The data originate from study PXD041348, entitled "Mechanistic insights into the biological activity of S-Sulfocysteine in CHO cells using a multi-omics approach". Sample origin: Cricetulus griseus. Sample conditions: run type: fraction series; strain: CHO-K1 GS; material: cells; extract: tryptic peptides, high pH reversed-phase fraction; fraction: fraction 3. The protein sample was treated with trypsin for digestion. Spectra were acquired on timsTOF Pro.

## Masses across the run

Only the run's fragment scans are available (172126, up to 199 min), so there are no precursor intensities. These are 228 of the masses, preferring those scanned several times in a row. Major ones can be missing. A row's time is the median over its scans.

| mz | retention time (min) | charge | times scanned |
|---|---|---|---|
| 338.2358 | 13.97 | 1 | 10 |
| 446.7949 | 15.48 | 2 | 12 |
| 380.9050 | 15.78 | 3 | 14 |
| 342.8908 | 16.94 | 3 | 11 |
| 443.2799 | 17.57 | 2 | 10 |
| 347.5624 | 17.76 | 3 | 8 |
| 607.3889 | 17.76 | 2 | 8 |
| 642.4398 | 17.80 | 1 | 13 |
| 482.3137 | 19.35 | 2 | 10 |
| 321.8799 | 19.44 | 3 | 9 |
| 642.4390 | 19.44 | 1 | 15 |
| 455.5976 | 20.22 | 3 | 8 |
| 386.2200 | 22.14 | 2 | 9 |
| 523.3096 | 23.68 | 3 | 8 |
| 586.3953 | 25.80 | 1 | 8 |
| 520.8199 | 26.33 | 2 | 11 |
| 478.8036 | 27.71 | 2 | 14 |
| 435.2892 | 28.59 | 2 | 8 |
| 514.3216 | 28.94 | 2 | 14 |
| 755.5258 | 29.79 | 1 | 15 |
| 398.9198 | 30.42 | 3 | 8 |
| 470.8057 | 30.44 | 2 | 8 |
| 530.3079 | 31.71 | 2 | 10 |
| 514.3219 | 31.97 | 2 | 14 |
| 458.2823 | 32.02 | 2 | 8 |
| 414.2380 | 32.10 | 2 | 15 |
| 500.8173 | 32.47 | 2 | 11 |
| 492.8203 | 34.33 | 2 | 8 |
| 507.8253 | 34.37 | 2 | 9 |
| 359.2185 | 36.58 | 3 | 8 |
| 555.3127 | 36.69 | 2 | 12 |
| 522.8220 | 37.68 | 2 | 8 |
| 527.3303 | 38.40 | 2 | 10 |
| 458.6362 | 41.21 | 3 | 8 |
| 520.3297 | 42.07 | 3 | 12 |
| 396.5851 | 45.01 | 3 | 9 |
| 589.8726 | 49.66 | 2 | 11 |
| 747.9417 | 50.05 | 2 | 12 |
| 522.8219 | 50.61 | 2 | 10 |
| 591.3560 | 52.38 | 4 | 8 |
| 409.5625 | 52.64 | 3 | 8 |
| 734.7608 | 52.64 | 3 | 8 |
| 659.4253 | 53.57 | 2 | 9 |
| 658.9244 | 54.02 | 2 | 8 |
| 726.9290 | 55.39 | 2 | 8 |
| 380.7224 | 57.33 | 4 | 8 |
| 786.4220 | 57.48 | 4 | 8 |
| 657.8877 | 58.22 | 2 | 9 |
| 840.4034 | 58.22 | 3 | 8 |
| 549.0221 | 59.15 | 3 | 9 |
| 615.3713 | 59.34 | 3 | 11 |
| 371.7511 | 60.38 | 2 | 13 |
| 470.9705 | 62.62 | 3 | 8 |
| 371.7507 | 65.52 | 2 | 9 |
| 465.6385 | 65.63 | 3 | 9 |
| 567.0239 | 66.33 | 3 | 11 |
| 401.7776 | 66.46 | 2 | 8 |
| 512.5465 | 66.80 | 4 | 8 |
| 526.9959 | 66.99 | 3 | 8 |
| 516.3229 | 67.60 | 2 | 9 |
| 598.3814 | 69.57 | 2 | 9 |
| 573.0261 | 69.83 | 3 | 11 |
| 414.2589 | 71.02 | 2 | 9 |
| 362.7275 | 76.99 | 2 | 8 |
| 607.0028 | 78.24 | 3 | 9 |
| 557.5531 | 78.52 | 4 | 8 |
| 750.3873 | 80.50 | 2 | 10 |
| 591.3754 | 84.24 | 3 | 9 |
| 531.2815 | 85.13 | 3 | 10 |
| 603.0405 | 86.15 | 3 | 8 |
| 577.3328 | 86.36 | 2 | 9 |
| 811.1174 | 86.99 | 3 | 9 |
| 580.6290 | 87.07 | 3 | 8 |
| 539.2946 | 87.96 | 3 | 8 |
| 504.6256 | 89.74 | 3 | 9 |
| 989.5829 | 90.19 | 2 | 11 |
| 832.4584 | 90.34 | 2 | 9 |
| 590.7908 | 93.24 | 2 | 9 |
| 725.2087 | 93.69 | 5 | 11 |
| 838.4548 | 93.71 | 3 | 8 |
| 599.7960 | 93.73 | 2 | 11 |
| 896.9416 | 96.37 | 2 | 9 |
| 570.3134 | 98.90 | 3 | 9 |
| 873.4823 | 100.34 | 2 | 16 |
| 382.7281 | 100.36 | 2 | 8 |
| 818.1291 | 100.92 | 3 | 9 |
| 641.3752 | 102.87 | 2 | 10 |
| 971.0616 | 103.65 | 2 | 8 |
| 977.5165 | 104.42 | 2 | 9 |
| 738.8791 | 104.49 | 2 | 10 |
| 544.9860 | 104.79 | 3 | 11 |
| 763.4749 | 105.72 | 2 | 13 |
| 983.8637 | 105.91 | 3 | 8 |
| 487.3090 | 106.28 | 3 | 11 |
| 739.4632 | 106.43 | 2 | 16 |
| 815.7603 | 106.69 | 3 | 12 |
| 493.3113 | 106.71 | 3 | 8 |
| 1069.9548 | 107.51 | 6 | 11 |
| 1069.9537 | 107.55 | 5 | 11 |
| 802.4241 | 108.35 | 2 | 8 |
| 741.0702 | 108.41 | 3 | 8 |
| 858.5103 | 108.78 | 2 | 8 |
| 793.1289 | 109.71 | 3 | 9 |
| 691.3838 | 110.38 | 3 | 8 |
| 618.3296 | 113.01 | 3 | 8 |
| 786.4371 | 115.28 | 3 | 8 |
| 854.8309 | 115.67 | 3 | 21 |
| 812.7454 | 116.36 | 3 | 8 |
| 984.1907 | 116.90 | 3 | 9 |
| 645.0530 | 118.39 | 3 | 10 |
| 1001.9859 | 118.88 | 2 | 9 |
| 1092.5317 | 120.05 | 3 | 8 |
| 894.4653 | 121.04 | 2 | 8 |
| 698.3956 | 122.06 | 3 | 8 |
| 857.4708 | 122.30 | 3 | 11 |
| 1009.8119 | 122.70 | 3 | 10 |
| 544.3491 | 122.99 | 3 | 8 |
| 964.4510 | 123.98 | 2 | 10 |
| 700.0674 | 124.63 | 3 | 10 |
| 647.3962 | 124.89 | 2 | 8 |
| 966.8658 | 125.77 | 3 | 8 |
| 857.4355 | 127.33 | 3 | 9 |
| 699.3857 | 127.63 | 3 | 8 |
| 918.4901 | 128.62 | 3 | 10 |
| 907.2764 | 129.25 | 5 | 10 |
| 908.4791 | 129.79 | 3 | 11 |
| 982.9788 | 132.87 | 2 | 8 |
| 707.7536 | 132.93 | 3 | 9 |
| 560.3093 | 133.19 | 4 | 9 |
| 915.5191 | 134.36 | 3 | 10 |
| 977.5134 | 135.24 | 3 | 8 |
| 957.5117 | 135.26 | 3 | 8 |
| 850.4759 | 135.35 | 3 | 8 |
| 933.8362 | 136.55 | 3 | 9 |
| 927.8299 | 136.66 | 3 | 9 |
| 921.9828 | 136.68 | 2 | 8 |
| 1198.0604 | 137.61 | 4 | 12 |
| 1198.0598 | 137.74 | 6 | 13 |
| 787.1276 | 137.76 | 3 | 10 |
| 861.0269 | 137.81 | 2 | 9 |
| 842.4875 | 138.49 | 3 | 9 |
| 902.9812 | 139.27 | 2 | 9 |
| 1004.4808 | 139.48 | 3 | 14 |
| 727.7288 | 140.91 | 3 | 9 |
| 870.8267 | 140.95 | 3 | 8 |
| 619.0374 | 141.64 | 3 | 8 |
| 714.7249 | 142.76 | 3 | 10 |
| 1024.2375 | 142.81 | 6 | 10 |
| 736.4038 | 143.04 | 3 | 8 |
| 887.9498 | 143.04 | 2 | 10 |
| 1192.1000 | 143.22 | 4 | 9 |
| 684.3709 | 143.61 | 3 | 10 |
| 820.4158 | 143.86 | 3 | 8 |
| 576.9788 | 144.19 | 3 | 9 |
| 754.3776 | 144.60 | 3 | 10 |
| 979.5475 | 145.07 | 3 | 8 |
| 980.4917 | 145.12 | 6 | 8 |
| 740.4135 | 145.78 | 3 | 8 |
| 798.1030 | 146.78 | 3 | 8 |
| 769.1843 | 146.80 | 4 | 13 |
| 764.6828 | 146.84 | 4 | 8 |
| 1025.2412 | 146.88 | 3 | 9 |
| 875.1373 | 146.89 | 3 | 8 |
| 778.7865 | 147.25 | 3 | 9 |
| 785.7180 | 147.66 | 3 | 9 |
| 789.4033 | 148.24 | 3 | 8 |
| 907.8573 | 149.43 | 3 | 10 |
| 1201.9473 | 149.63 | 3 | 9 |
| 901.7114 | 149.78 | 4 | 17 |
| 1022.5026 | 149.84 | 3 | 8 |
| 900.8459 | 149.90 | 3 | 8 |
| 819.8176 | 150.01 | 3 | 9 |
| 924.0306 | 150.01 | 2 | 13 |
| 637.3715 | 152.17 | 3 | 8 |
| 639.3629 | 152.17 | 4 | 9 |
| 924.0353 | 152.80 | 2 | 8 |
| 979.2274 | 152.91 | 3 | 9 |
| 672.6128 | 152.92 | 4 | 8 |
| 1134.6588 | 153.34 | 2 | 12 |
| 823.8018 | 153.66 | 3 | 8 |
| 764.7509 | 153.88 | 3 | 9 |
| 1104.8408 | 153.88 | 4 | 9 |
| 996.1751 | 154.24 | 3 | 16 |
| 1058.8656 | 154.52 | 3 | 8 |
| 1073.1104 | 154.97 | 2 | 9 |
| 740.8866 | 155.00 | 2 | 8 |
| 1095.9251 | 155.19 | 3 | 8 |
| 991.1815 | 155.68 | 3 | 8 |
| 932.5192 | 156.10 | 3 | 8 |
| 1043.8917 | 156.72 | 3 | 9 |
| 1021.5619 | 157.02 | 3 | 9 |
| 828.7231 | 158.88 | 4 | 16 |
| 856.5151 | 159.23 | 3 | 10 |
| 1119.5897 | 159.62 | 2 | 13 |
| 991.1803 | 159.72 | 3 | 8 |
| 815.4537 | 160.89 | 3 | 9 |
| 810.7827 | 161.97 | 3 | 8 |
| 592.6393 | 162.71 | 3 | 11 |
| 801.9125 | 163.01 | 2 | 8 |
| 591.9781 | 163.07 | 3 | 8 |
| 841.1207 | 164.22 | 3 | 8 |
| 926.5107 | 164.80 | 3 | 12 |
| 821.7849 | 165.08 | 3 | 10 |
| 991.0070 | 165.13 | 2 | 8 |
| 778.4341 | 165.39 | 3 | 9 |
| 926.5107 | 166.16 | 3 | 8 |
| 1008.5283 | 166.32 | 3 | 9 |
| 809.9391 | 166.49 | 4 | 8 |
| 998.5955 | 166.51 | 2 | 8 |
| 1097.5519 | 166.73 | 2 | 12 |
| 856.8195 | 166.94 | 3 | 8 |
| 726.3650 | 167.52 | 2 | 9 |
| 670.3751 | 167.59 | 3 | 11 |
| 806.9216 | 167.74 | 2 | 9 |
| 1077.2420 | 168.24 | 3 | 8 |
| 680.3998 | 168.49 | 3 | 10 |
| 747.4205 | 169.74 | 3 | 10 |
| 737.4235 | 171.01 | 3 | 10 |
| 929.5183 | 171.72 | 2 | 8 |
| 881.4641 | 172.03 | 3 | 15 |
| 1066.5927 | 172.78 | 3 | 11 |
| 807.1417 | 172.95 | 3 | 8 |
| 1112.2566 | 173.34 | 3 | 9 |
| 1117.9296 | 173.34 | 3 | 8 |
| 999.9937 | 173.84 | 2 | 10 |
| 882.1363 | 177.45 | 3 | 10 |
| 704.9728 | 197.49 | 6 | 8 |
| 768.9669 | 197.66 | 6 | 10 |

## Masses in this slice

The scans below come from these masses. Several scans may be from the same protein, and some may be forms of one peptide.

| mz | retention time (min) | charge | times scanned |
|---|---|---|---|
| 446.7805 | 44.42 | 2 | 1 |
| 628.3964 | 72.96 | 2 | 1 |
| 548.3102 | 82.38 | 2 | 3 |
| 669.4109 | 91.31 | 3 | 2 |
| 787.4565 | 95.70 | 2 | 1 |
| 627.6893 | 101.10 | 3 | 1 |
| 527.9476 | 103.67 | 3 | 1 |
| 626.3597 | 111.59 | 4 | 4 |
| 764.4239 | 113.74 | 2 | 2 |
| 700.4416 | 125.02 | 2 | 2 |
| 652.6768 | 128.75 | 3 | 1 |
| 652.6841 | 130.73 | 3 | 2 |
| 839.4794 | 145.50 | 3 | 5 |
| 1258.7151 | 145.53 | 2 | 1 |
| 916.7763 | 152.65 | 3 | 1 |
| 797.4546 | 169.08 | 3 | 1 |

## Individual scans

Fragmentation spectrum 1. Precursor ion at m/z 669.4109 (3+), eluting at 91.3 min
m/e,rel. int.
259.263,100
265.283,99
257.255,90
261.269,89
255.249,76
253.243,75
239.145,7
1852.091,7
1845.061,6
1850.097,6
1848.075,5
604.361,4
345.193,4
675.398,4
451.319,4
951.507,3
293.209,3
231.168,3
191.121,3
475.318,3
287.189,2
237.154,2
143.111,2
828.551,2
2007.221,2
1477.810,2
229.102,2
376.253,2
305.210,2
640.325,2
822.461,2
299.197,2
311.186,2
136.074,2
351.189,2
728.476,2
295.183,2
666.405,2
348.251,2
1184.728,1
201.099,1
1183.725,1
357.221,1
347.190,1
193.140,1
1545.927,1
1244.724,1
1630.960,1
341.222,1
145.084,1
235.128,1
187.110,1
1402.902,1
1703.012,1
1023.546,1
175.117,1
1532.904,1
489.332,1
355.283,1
Possible peptides: {"(tmtpro)-AVEAFEATK(tmtpro)K(tmtpro)": 0.90}
From: Sorbitol dehydrogenase (Sord, G3H0S4)
Annotated peaks:
348.251,a(1)
376.253,b(1)
451.319,y(1)
475.318,b(2)
604.361,b(3)
666.405,y(6)^2
675.398,b(4)
822.461,b(5)
951.507,b(6)
1630.960,y(9)

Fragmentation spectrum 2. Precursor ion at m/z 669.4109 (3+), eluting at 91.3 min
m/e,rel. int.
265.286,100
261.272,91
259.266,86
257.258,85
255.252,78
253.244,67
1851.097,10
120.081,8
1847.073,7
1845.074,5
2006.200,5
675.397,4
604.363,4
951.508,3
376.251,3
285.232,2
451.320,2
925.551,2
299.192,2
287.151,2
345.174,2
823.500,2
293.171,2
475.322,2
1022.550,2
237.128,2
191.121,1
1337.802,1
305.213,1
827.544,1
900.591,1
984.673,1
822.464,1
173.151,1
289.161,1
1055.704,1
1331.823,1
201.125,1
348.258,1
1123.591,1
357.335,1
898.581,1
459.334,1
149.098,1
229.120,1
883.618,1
The same precursor as scan 1 and at about the same time. The peaks in common include that scan's b(1), b(2), b(3), b(4), b(5), b(6) and y(1).
Possible peptides: {"(tmtpro)-AVEAFEATK(tmtpro)K(tmtpro)": 0.90}
From: Sorbitol dehydrogenase (Sord, G3H0S4)
Annotated peaks:
120.081,imm. F
305.213,cleaved tag
348.258,a(1)
376.251,b(1)
451.320,y(1)
475.322,b(2)
604.363,b(3)
675.397,b(4)
822.464,b(5)
883.618,y(2)
951.508,b(6)
984.673,y(3)
1022.550,b(7)
1055.704,y(4)
1123.591,b(8)
1331.823,y(6)
2006.200,prec

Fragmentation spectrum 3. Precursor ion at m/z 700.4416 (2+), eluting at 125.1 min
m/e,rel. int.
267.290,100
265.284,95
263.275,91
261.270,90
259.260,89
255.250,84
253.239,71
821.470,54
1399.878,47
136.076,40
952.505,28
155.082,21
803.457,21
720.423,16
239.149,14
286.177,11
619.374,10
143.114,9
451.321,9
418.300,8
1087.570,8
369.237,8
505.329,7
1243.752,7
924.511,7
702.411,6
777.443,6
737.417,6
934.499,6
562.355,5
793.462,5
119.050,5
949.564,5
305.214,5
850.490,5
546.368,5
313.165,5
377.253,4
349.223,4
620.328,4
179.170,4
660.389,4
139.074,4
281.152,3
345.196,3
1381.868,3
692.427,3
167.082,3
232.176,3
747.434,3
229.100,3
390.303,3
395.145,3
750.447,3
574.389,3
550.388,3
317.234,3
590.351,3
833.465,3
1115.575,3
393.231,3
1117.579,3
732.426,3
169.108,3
Possible peptides: {"(tmtpro)-IGDFIVK(tmtpro)": 0.90}
From: Sorbitol dehydrogenase (Sord, G3H0S4)
Annotated peaks:
305.214,cleaved tag
390.303,a(1)
418.300,b(1)
451.321,y(1)
550.388,y(2)
562.355,a(3)
590.351,b(3)
737.417,b(4)
850.490,b(5)
949.564,b(6)
1399.878,prec

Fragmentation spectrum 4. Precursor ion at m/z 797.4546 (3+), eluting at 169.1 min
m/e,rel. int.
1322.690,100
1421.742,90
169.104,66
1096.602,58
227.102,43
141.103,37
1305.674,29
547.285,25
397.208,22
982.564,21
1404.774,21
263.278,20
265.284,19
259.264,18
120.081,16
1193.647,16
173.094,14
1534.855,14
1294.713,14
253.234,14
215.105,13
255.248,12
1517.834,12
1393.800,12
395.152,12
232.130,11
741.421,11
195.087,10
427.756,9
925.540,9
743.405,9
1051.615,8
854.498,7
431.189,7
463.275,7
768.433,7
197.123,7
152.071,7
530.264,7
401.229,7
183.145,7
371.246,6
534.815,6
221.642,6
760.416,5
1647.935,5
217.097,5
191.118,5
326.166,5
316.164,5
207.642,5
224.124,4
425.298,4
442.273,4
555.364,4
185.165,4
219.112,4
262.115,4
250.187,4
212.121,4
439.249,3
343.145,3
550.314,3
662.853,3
Possible peptides: {"(ac)-RLGLC(cam)VLALVLSWTHLAVGNR": 0.45, "(tmtpro)-SNYVQK(tmtpro)FHYSRPVR with an M+1 precursor": 0.10, "none of these": 0.45}
From: R-spondin-1 (Rspo1, G3HE16), if the peptide is right
Annotated peaks (best match):
427.756,b(7)^2
463.275,b(8)^2
741.421,b(6)
854.498,b(7)
925.540,b(8)
1051.615,b(19)^2

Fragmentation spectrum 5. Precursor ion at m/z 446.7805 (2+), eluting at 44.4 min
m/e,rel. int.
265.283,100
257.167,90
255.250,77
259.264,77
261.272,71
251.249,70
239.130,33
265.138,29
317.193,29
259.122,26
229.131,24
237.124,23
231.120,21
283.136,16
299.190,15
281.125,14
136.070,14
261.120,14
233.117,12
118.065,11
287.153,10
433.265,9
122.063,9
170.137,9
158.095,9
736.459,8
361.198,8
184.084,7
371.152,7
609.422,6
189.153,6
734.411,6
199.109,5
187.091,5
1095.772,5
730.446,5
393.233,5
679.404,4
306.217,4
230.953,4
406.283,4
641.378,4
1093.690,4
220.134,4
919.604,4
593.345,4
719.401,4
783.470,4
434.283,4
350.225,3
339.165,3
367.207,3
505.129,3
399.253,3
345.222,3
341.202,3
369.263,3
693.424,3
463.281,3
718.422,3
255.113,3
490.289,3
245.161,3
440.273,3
Possible peptides: no confident match

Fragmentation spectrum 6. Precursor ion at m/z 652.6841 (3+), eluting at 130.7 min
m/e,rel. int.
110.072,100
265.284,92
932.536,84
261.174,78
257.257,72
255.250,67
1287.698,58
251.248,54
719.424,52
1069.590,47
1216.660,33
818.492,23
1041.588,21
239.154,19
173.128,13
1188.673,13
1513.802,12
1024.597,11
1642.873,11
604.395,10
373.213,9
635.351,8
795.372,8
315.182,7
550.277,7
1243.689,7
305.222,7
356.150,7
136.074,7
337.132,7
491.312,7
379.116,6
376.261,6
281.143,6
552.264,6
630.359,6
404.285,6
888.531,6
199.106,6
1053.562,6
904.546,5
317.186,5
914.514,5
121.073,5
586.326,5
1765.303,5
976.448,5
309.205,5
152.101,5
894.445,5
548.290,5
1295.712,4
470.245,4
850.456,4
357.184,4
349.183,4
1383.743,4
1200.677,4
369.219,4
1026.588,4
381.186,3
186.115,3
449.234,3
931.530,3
Possible peptides: {"(tmtpro)-AMGASQVLVMDLSSSR": 0.90}
From: Sorbitol dehydrogenase (Sord, G3H0S4)
Annotated peaks:
349.183,y(3)
376.261,b(1)
635.351,b(4)
795.372,y(7)
850.456,b(6)
894.445,y(8)
1216.660,y(11)-H2O

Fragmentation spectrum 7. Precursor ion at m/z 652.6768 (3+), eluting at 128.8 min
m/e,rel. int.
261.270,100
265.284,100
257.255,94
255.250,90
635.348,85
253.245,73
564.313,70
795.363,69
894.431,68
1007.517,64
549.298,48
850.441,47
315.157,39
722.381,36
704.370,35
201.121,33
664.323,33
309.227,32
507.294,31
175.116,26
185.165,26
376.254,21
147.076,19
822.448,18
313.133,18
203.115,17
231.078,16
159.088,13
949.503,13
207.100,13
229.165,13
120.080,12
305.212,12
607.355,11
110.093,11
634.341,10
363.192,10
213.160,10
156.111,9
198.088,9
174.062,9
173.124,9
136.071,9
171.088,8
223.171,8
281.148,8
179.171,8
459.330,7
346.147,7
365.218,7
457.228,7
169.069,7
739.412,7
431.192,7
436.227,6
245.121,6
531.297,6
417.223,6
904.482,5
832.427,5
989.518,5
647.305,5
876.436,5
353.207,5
Same precursor as scan 6, but 2 min earlier. Recurring here: scan 6's b(1), b(4), b(6), y(7) and y(8).
Possible peptides: {"(tmtpro)-AMGASQVLVMDLSSSR": 0.99}
From: Sorbitol dehydrogenase (Sord, G3H0S4)
Annotated peaks:
175.116,y(1)
185.165,internal-VL-CO
201.121,internal-LS
213.160,internal-VL
245.121,y(2)-NH3
305.212,cleaved tag
376.254,b(1)
507.294,b(2)
549.298,y(5)
564.313,b(3)
607.355,a(4)
635.348,b(4)
647.305,y(6)-NH3
664.323,y(6)
704.370,b(5)-H2O
722.381,b(5)
795.363,y(7)
822.448,a(6)
832.427,b(6)-H2O
850.441,b(6)
894.431,y(8)
949.503,b(7)
989.518,y(9)-H2O
1007.517,y(9)

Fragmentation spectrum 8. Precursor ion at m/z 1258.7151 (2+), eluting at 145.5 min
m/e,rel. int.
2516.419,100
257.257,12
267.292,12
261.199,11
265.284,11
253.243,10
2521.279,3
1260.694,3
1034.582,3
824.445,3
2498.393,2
Possible peptides: {"(tmtpro)-LENYPIPEPGPNDVLLK(tmtpro)": 0.60, "none of these": 0.40}
From: Sorbitol dehydrogenase (Sord, G3H0S4), if the peptide is right
Annotated peaks:
824.445,b(4)
1034.582,b(6)
1260.694,b(8)
2516.419,prec

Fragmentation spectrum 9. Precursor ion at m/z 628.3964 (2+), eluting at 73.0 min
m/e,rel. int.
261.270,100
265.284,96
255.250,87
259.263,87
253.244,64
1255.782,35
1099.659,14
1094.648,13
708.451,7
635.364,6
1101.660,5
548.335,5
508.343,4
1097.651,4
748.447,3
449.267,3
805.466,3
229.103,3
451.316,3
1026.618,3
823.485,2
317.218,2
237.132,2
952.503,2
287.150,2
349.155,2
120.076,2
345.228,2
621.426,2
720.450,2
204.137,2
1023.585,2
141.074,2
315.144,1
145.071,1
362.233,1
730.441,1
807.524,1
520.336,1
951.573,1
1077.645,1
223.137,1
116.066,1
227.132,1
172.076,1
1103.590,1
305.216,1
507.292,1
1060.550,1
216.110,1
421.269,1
Possible peptides: {"(tmtpro)-GSVSLGK(tmtpro)": 0.90}
From: Sorbitol dehydrogenase (Sord, G3H0S4)
Annotated peaks:
362.233,b(1)
421.269,a(2)
449.267,b(2)
451.316,y(1)
508.343,y(2)
520.336,a(3)
548.335,b(3)
621.426,y(3)
635.364,b(4)
708.451,y(4)
720.450,a(5)
730.441,b(5)-H2O
748.447,b(5)
805.466,b(6)
807.524,y(5)
1255.782,prec

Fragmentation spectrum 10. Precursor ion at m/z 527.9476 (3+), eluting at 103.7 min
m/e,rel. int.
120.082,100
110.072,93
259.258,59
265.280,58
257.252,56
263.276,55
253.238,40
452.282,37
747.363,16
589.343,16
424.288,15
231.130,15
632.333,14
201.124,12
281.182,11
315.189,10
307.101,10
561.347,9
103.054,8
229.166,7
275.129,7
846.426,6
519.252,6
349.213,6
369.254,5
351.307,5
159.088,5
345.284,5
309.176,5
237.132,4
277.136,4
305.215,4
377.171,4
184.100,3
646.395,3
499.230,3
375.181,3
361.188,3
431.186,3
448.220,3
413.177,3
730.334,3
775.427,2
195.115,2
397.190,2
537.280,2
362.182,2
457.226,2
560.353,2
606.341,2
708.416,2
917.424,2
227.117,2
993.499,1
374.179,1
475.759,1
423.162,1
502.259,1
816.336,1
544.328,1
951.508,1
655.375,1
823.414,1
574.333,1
Possible peptides: {"(tmtpro)-FHFVDLAGSER": 0.99}
From: Heterogeneous nuclear ribonucleoprotein K (I79_020709, G3IAS8)
Annotated peaks:
110.072,imm. H
120.082,imm. F
305.215,cleaved tag
374.179,y(7)^2
424.288,a(1)
431.186,y(4)-NH3
448.220,y(4)
452.282,b(1)
475.759,b(5)^2
499.230,internal-HFVD
519.252,y(5)
561.347,a(2)
589.343,b(2)
632.333,y(6)
708.416,a(3)
730.334,y(7)-NH3
747.363,y(7)
846.426,y(8)
993.499,y(9)

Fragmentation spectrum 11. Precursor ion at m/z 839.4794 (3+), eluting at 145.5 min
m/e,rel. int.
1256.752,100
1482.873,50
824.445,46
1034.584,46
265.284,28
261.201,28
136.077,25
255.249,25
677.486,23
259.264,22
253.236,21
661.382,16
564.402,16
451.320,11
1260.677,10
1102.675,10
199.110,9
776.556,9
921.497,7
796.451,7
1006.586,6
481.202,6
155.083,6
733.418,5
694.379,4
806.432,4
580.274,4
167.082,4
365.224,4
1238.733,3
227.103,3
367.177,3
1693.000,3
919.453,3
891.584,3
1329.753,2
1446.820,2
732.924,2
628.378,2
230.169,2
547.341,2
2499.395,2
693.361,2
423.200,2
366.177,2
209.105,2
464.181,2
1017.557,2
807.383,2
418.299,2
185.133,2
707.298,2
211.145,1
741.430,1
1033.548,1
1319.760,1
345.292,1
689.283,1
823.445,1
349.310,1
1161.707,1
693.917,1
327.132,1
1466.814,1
Possible peptides: {"(tmtpro)-LENYPIPEPGPNDVLLK(tmtpro)": 0.99}
From: Sorbitol dehydrogenase (Sord, G3H0S4)
Annotated peaks:
136.077,imm. Y
155.083,internal-PG
211.145,internal-PI
227.103,internal-PE
327.132,internal-PND
366.177,internal-PGPN
418.299,b(1)
451.320,y(1)
481.202,internal-PGPND
547.341,b(2)
564.402,y(2)
580.274,internal-PGPNDV
661.382,b(3)
677.486,y(3)
732.924,y(11)-H2O^2
733.418,y(11)-NH3^2
776.556,y(4)
796.451,a(4)
806.432,b(4)-H2O
824.445,b(4)
891.584,y(5)
921.497,b(5)
1006.586,a(6)
1017.557,b(6)-NH3
1034.584,b(6)
1102.675,y(7)
1238.733,y(9)-H2O
1256.752,y(9)
1260.677,b(8)
1693.000,y(13)

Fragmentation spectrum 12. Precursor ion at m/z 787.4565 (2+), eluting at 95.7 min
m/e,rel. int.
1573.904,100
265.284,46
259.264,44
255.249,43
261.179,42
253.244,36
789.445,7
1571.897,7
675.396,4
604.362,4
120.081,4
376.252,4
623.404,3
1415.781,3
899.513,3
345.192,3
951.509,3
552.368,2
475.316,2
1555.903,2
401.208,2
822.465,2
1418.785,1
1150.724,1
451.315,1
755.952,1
Compared with scan 1, this peptide measures about 432.31 Da lighter. The peaks in common include scan 1's b(1), b(2), b(3), b(4), b(5), b(6) and y(1).
Possible peptides: {"(tmtpro)-AVEAFEATK(tmtpro)": 0.90}
From: Sorbitol dehydrogenase (Sord, G3H0S4)
Annotated peaks:
120.081,imm. F
376.252,b(1)
451.315,y(1)
475.316,b(2)
552.368,y(2)
604.362,b(3)
623.404,y(3)
675.396,b(4)
822.465,b(5)
899.513,y(5)
951.509,b(6)
1573.904,prec

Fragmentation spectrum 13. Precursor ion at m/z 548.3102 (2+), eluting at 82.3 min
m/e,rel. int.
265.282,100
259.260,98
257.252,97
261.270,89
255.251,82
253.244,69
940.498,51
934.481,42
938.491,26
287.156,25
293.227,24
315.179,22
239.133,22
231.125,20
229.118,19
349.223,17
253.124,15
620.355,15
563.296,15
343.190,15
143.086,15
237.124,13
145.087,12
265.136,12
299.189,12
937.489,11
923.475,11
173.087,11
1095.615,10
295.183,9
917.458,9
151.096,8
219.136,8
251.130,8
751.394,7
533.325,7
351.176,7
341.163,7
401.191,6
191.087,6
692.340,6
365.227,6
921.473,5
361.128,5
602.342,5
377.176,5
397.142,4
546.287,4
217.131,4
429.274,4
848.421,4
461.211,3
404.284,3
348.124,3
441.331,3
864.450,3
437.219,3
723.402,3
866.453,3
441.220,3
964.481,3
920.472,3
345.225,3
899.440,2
Possible peptides: {"(tmtpro)-VESMLGR": 0.90}
From: Sorbitol dehydrogenase (Sord, G3H0S4)
Annotated peaks:
345.225,y(3)
404.284,b(1)
533.325,b(2)
563.296,y(5)
602.342,b(3)-H2O
620.355,b(3)
692.340,y(6)
723.402,a(4)
751.394,b(4)
1095.615,prec

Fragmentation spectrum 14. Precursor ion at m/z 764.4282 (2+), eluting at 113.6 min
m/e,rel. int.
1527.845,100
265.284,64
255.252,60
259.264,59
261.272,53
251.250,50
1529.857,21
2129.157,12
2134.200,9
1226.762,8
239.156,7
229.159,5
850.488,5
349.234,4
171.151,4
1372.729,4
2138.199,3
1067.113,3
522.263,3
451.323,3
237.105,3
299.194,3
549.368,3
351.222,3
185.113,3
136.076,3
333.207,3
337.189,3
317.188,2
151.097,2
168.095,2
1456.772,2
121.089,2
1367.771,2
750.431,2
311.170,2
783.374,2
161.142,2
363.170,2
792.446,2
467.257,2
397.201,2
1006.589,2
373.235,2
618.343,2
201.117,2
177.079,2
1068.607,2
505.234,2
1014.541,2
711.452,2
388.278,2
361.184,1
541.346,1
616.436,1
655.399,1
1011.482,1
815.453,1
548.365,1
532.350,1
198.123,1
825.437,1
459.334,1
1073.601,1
Possible peptides: {"(tmtpro)-LVVENFPSYR": 0.90}
From: Heterogeneous nuclear ribonucleoprotein K (I79_020709, G3IAS8)
Annotated peaks:
136.076,imm. Y
505.234,y(4)-NH3
522.263,y(4)
616.436,b(3)
783.374,y(6)
1006.589,b(6)
1011.482,y(8)
1527.845,prec

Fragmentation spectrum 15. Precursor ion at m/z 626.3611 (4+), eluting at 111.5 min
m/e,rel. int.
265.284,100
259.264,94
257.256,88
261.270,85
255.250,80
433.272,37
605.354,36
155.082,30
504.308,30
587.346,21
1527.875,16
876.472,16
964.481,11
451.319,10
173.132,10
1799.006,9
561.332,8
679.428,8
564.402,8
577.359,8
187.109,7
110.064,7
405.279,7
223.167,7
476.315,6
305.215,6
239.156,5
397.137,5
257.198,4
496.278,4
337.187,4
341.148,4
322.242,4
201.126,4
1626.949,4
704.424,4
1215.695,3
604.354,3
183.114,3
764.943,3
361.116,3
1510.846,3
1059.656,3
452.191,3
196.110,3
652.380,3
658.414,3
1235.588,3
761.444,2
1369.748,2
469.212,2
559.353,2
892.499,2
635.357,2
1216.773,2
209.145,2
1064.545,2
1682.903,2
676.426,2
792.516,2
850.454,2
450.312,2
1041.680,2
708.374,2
Possible peptides: {"(tmtpro)-QAQARVLSHQDDTALLK(tmtpro)": 0.30, "(tmtpro)-QQLSGHAMVVTGLAVSPAK(tmtpro)": 0.10, "none of these": 0.60}
Annotated peaks (best match):
305.215,cleaved tag
405.279,a(1)
433.272,b(1)
451.319,y(1)
476.315,a(2)
504.308,b(2)
564.402,y(2)

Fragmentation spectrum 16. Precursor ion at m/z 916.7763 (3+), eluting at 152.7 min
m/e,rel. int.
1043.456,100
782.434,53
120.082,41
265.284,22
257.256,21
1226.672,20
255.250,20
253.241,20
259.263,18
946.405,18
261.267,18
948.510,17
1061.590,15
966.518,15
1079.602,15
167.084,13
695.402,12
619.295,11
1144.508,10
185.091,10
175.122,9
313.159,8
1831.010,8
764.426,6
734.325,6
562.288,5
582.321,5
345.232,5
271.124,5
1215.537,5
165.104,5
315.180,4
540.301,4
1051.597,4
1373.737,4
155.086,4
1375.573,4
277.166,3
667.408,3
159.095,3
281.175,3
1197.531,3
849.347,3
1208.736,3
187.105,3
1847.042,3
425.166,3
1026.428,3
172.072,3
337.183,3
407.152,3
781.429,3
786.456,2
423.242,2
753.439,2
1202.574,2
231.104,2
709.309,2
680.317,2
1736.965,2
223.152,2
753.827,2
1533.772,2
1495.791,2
Possible peptides: {"(tmtpro)-YNLSPSIFFC(cam)ATPPDDGNLC(cam)R": 0.99}
From: Sorbitol dehydrogenase (Sord, G3H0S4)
Annotated peaks:
120.082,imm. F
172.072,internal-GN
175.122,y(1)
185.091,internal-SP
425.166,internal-PPDD
582.321,b(2)
619.295,y(5)
667.408,a(3)
695.402,b(3)
734.325,y(6)
764.426,b(4)-H2O
782.434,b(4)
849.347,y(7)
946.405,y(8)
948.510,b(6)-H2O
966.518,b(6)
1026.428,y(9)-NH3
1043.456,y(9)
1061.590,b(7)-H2O
1079.602,b(7)
1144.508,y(10)
1197.531,y(11)-H2O
1215.537,y(11)
1226.672,b(8)
1373.737,b(9)
1375.573,y(12)
1533.772,b(10)

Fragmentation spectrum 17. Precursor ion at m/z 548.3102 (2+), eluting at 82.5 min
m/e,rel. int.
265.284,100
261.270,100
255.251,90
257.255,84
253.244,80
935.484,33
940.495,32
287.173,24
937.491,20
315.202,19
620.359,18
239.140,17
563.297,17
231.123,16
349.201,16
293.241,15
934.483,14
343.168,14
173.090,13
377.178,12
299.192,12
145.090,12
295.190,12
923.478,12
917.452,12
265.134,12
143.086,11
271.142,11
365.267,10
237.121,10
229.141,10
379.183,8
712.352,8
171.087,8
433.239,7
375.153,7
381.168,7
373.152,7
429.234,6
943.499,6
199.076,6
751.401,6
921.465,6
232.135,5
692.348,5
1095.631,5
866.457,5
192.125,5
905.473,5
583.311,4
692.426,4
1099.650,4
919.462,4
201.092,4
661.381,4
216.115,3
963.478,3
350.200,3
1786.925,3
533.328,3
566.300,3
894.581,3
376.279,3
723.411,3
Same precursor as scan 13 and at about the same time. The peaks in common include that scan's b(2), b(3), b(4), y(5) and y(6).
Possible peptides: {"(tmtpro)-VESMLGR": 0.90}
From: Sorbitol dehydrogenase (Sord, G3H0S4)
Annotated peaks:
533.328,b(2)
563.297,y(5)
620.359,b(3)
692.348,y(6)
723.411,a(4)
751.401,b(4)

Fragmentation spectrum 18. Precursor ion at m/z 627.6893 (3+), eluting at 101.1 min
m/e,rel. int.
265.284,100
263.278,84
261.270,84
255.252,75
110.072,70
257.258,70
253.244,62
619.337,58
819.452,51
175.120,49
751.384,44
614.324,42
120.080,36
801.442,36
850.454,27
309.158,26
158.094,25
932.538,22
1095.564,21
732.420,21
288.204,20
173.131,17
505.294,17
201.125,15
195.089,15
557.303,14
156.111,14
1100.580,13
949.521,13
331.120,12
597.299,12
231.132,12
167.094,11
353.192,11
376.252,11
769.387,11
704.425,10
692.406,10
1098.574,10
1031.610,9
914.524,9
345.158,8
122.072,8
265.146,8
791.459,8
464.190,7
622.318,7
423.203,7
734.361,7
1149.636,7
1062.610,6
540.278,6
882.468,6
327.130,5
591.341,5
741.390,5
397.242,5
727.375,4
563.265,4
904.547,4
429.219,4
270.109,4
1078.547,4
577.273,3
Possible peptides: {"(tmtpro)-AENLSLVVHGPGDIR": 0.99}
From: Sorbitol dehydrogenase (Sord, G3H0S4)
Annotated peaks:
110.072,imm. H
158.094,y(1)-NH3
167.094,internal-HG-CO
175.120,y(1)
195.089,internal-HG
201.125,internal-LS
270.109,internal-PGD
288.204,y(2)
327.130,internal-GPGD
376.252,b(1)
505.294,b(2)
540.278,y(5)-NH3
557.303,y(5)
591.341,a(3)
597.299,y(6)-NH3
614.324,y(6)
619.337,b(3)
704.425,a(4)
732.420,b(4)
734.361,y(7)-NH3
751.384,y(7)
791.459,a(5)
801.442,b(5)-H2O
819.452,b(5)
850.454,y(8)
904.547,a(6)
914.524,b(6)-H2O
932.538,b(6)
949.521,y(9)
1031.610,b(7)
1062.610,y(10)
1149.636,y(11)

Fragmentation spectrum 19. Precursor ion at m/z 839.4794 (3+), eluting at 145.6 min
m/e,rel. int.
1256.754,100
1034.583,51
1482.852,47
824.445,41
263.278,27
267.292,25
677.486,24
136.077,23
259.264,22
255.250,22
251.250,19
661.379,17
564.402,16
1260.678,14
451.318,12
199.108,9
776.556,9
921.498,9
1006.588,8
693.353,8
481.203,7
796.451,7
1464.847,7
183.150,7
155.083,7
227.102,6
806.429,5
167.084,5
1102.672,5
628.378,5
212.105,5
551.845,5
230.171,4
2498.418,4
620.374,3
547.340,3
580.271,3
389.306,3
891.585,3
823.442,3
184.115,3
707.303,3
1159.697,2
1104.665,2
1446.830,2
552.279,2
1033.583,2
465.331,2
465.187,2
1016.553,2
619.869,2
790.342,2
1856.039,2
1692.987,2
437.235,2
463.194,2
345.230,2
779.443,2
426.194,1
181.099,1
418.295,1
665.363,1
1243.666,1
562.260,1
Same precursor as scan 11 and at about the same time. Recurring here: that scan's y(1), y(2), y(3), y(4), y(5), y(7), y(9) and y(13).
Possible peptides: {"(tmtpro)-LENYPIPEPGPNDVLLK(tmtpro)": 0.99}
From: Sorbitol dehydrogenase (Sord, G3H0S4)
Annotated peaks:
136.077,imm. Y
155.083,internal-PG
199.108,internal-PE-CO
227.102,internal-PE
418.295,b(1)
426.194,internal-PNDV
437.235,internal-PIPE
451.318,y(1)
481.203,internal-PGPND
547.340,b(2)
551.845,y(7)^2
564.402,y(2)
580.271,internal-PGPNDV
619.869,y(9)-H2O^2
620.374,y(9)-NH3^2
661.379,b(3)
677.486,y(3)
776.556,y(4)
796.451,a(4)
806.429,b(4)-H2O
824.445,b(4)
891.585,y(5)
921.498,b(5)
1006.588,a(6)
1034.583,b(6)
1102.672,y(7)
1159.697,y(8)
1243.666,b(8)-NH3
1256.754,y(9)
1260.678,b(8)
1464.847,y(11)-H2O
1482.852,y(11)
1692.987,y(13)
1856.039,y(14)

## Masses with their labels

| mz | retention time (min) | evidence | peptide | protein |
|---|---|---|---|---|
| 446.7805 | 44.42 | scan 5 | unlabelled | - |
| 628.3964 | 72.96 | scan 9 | (tmtpro)-GSVSLGK(tmtpro) | Sord |
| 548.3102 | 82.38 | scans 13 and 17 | (tmtpro)-VESMLGR | Sord |
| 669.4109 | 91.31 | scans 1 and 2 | (tmtpro)-AVEAFEATK(tmtpro)K(tmtpro) | Sord |
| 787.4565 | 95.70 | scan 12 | (tmtpro)-AVEAFEATK(tmtpro) | Sord |
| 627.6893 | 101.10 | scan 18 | (tmtpro)-AENLSLVVHGPGDIR | Sord |
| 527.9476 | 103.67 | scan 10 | (tmtpro)-FHFVDLAGSER | Heterogeneous nuclear ribonucleoprotein K (G3IAS8) |
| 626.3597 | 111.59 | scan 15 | (tmtpro)-QAQARVLSHQDDTALLK(tmtpro) (only a guess) | - |
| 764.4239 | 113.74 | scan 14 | (tmtpro)-LVVENFPSYR | Heterogeneous nuclear ribonucleoprotein K (G3IAS8) |
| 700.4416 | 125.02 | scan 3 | (tmtpro)-IGDFIVK(tmtpro) | Sord |
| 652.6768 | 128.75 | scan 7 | (tmtpro)-AMGASQVLVMDLSSSR | Sord |
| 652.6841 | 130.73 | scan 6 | (tmtpro)-AMGASQVLVMDLSSSR | Sord |
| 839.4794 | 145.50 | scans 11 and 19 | (tmtpro)-LENYPIPEPGPNDVLLK(tmtpro) | Sord |
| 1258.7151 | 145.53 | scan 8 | (tmtpro)-LENYPIPEPGPNDVLLK(tmtpro) (uncertain) | Sord, if the peptide is right |
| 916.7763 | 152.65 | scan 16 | (tmtpro)-YNLSPSIFFC(cam)ATPPDDGNLC(cam)R | Sord |
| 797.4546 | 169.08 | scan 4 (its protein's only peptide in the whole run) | (ac)-RLGLC(cam)VLALVLSWTHLAVGNR (only a guess) | Rspo1, if the peptide is right (rests on one peptide) |

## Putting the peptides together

- Scans 1, 2, 3, 6, 7, 9, 11, 12, 13, 16, 17, 18 and 19: 9 peptides of Sorbitol dehydrogenase (Sord, G3H0S4). These scans cover residues 7-38, 57-63, 111-131, 168-174, 194-209, 236-242 and 331-340 of its 357 residues. Scan 8 may belong here too.
- Scans 10 and 14: 2 peptides of Heterogeneous nuclear ribonucleoprotein K (I79_020709, G3IAS8). These scans cover residues 460-469 and 681-691 of its 1648 residues.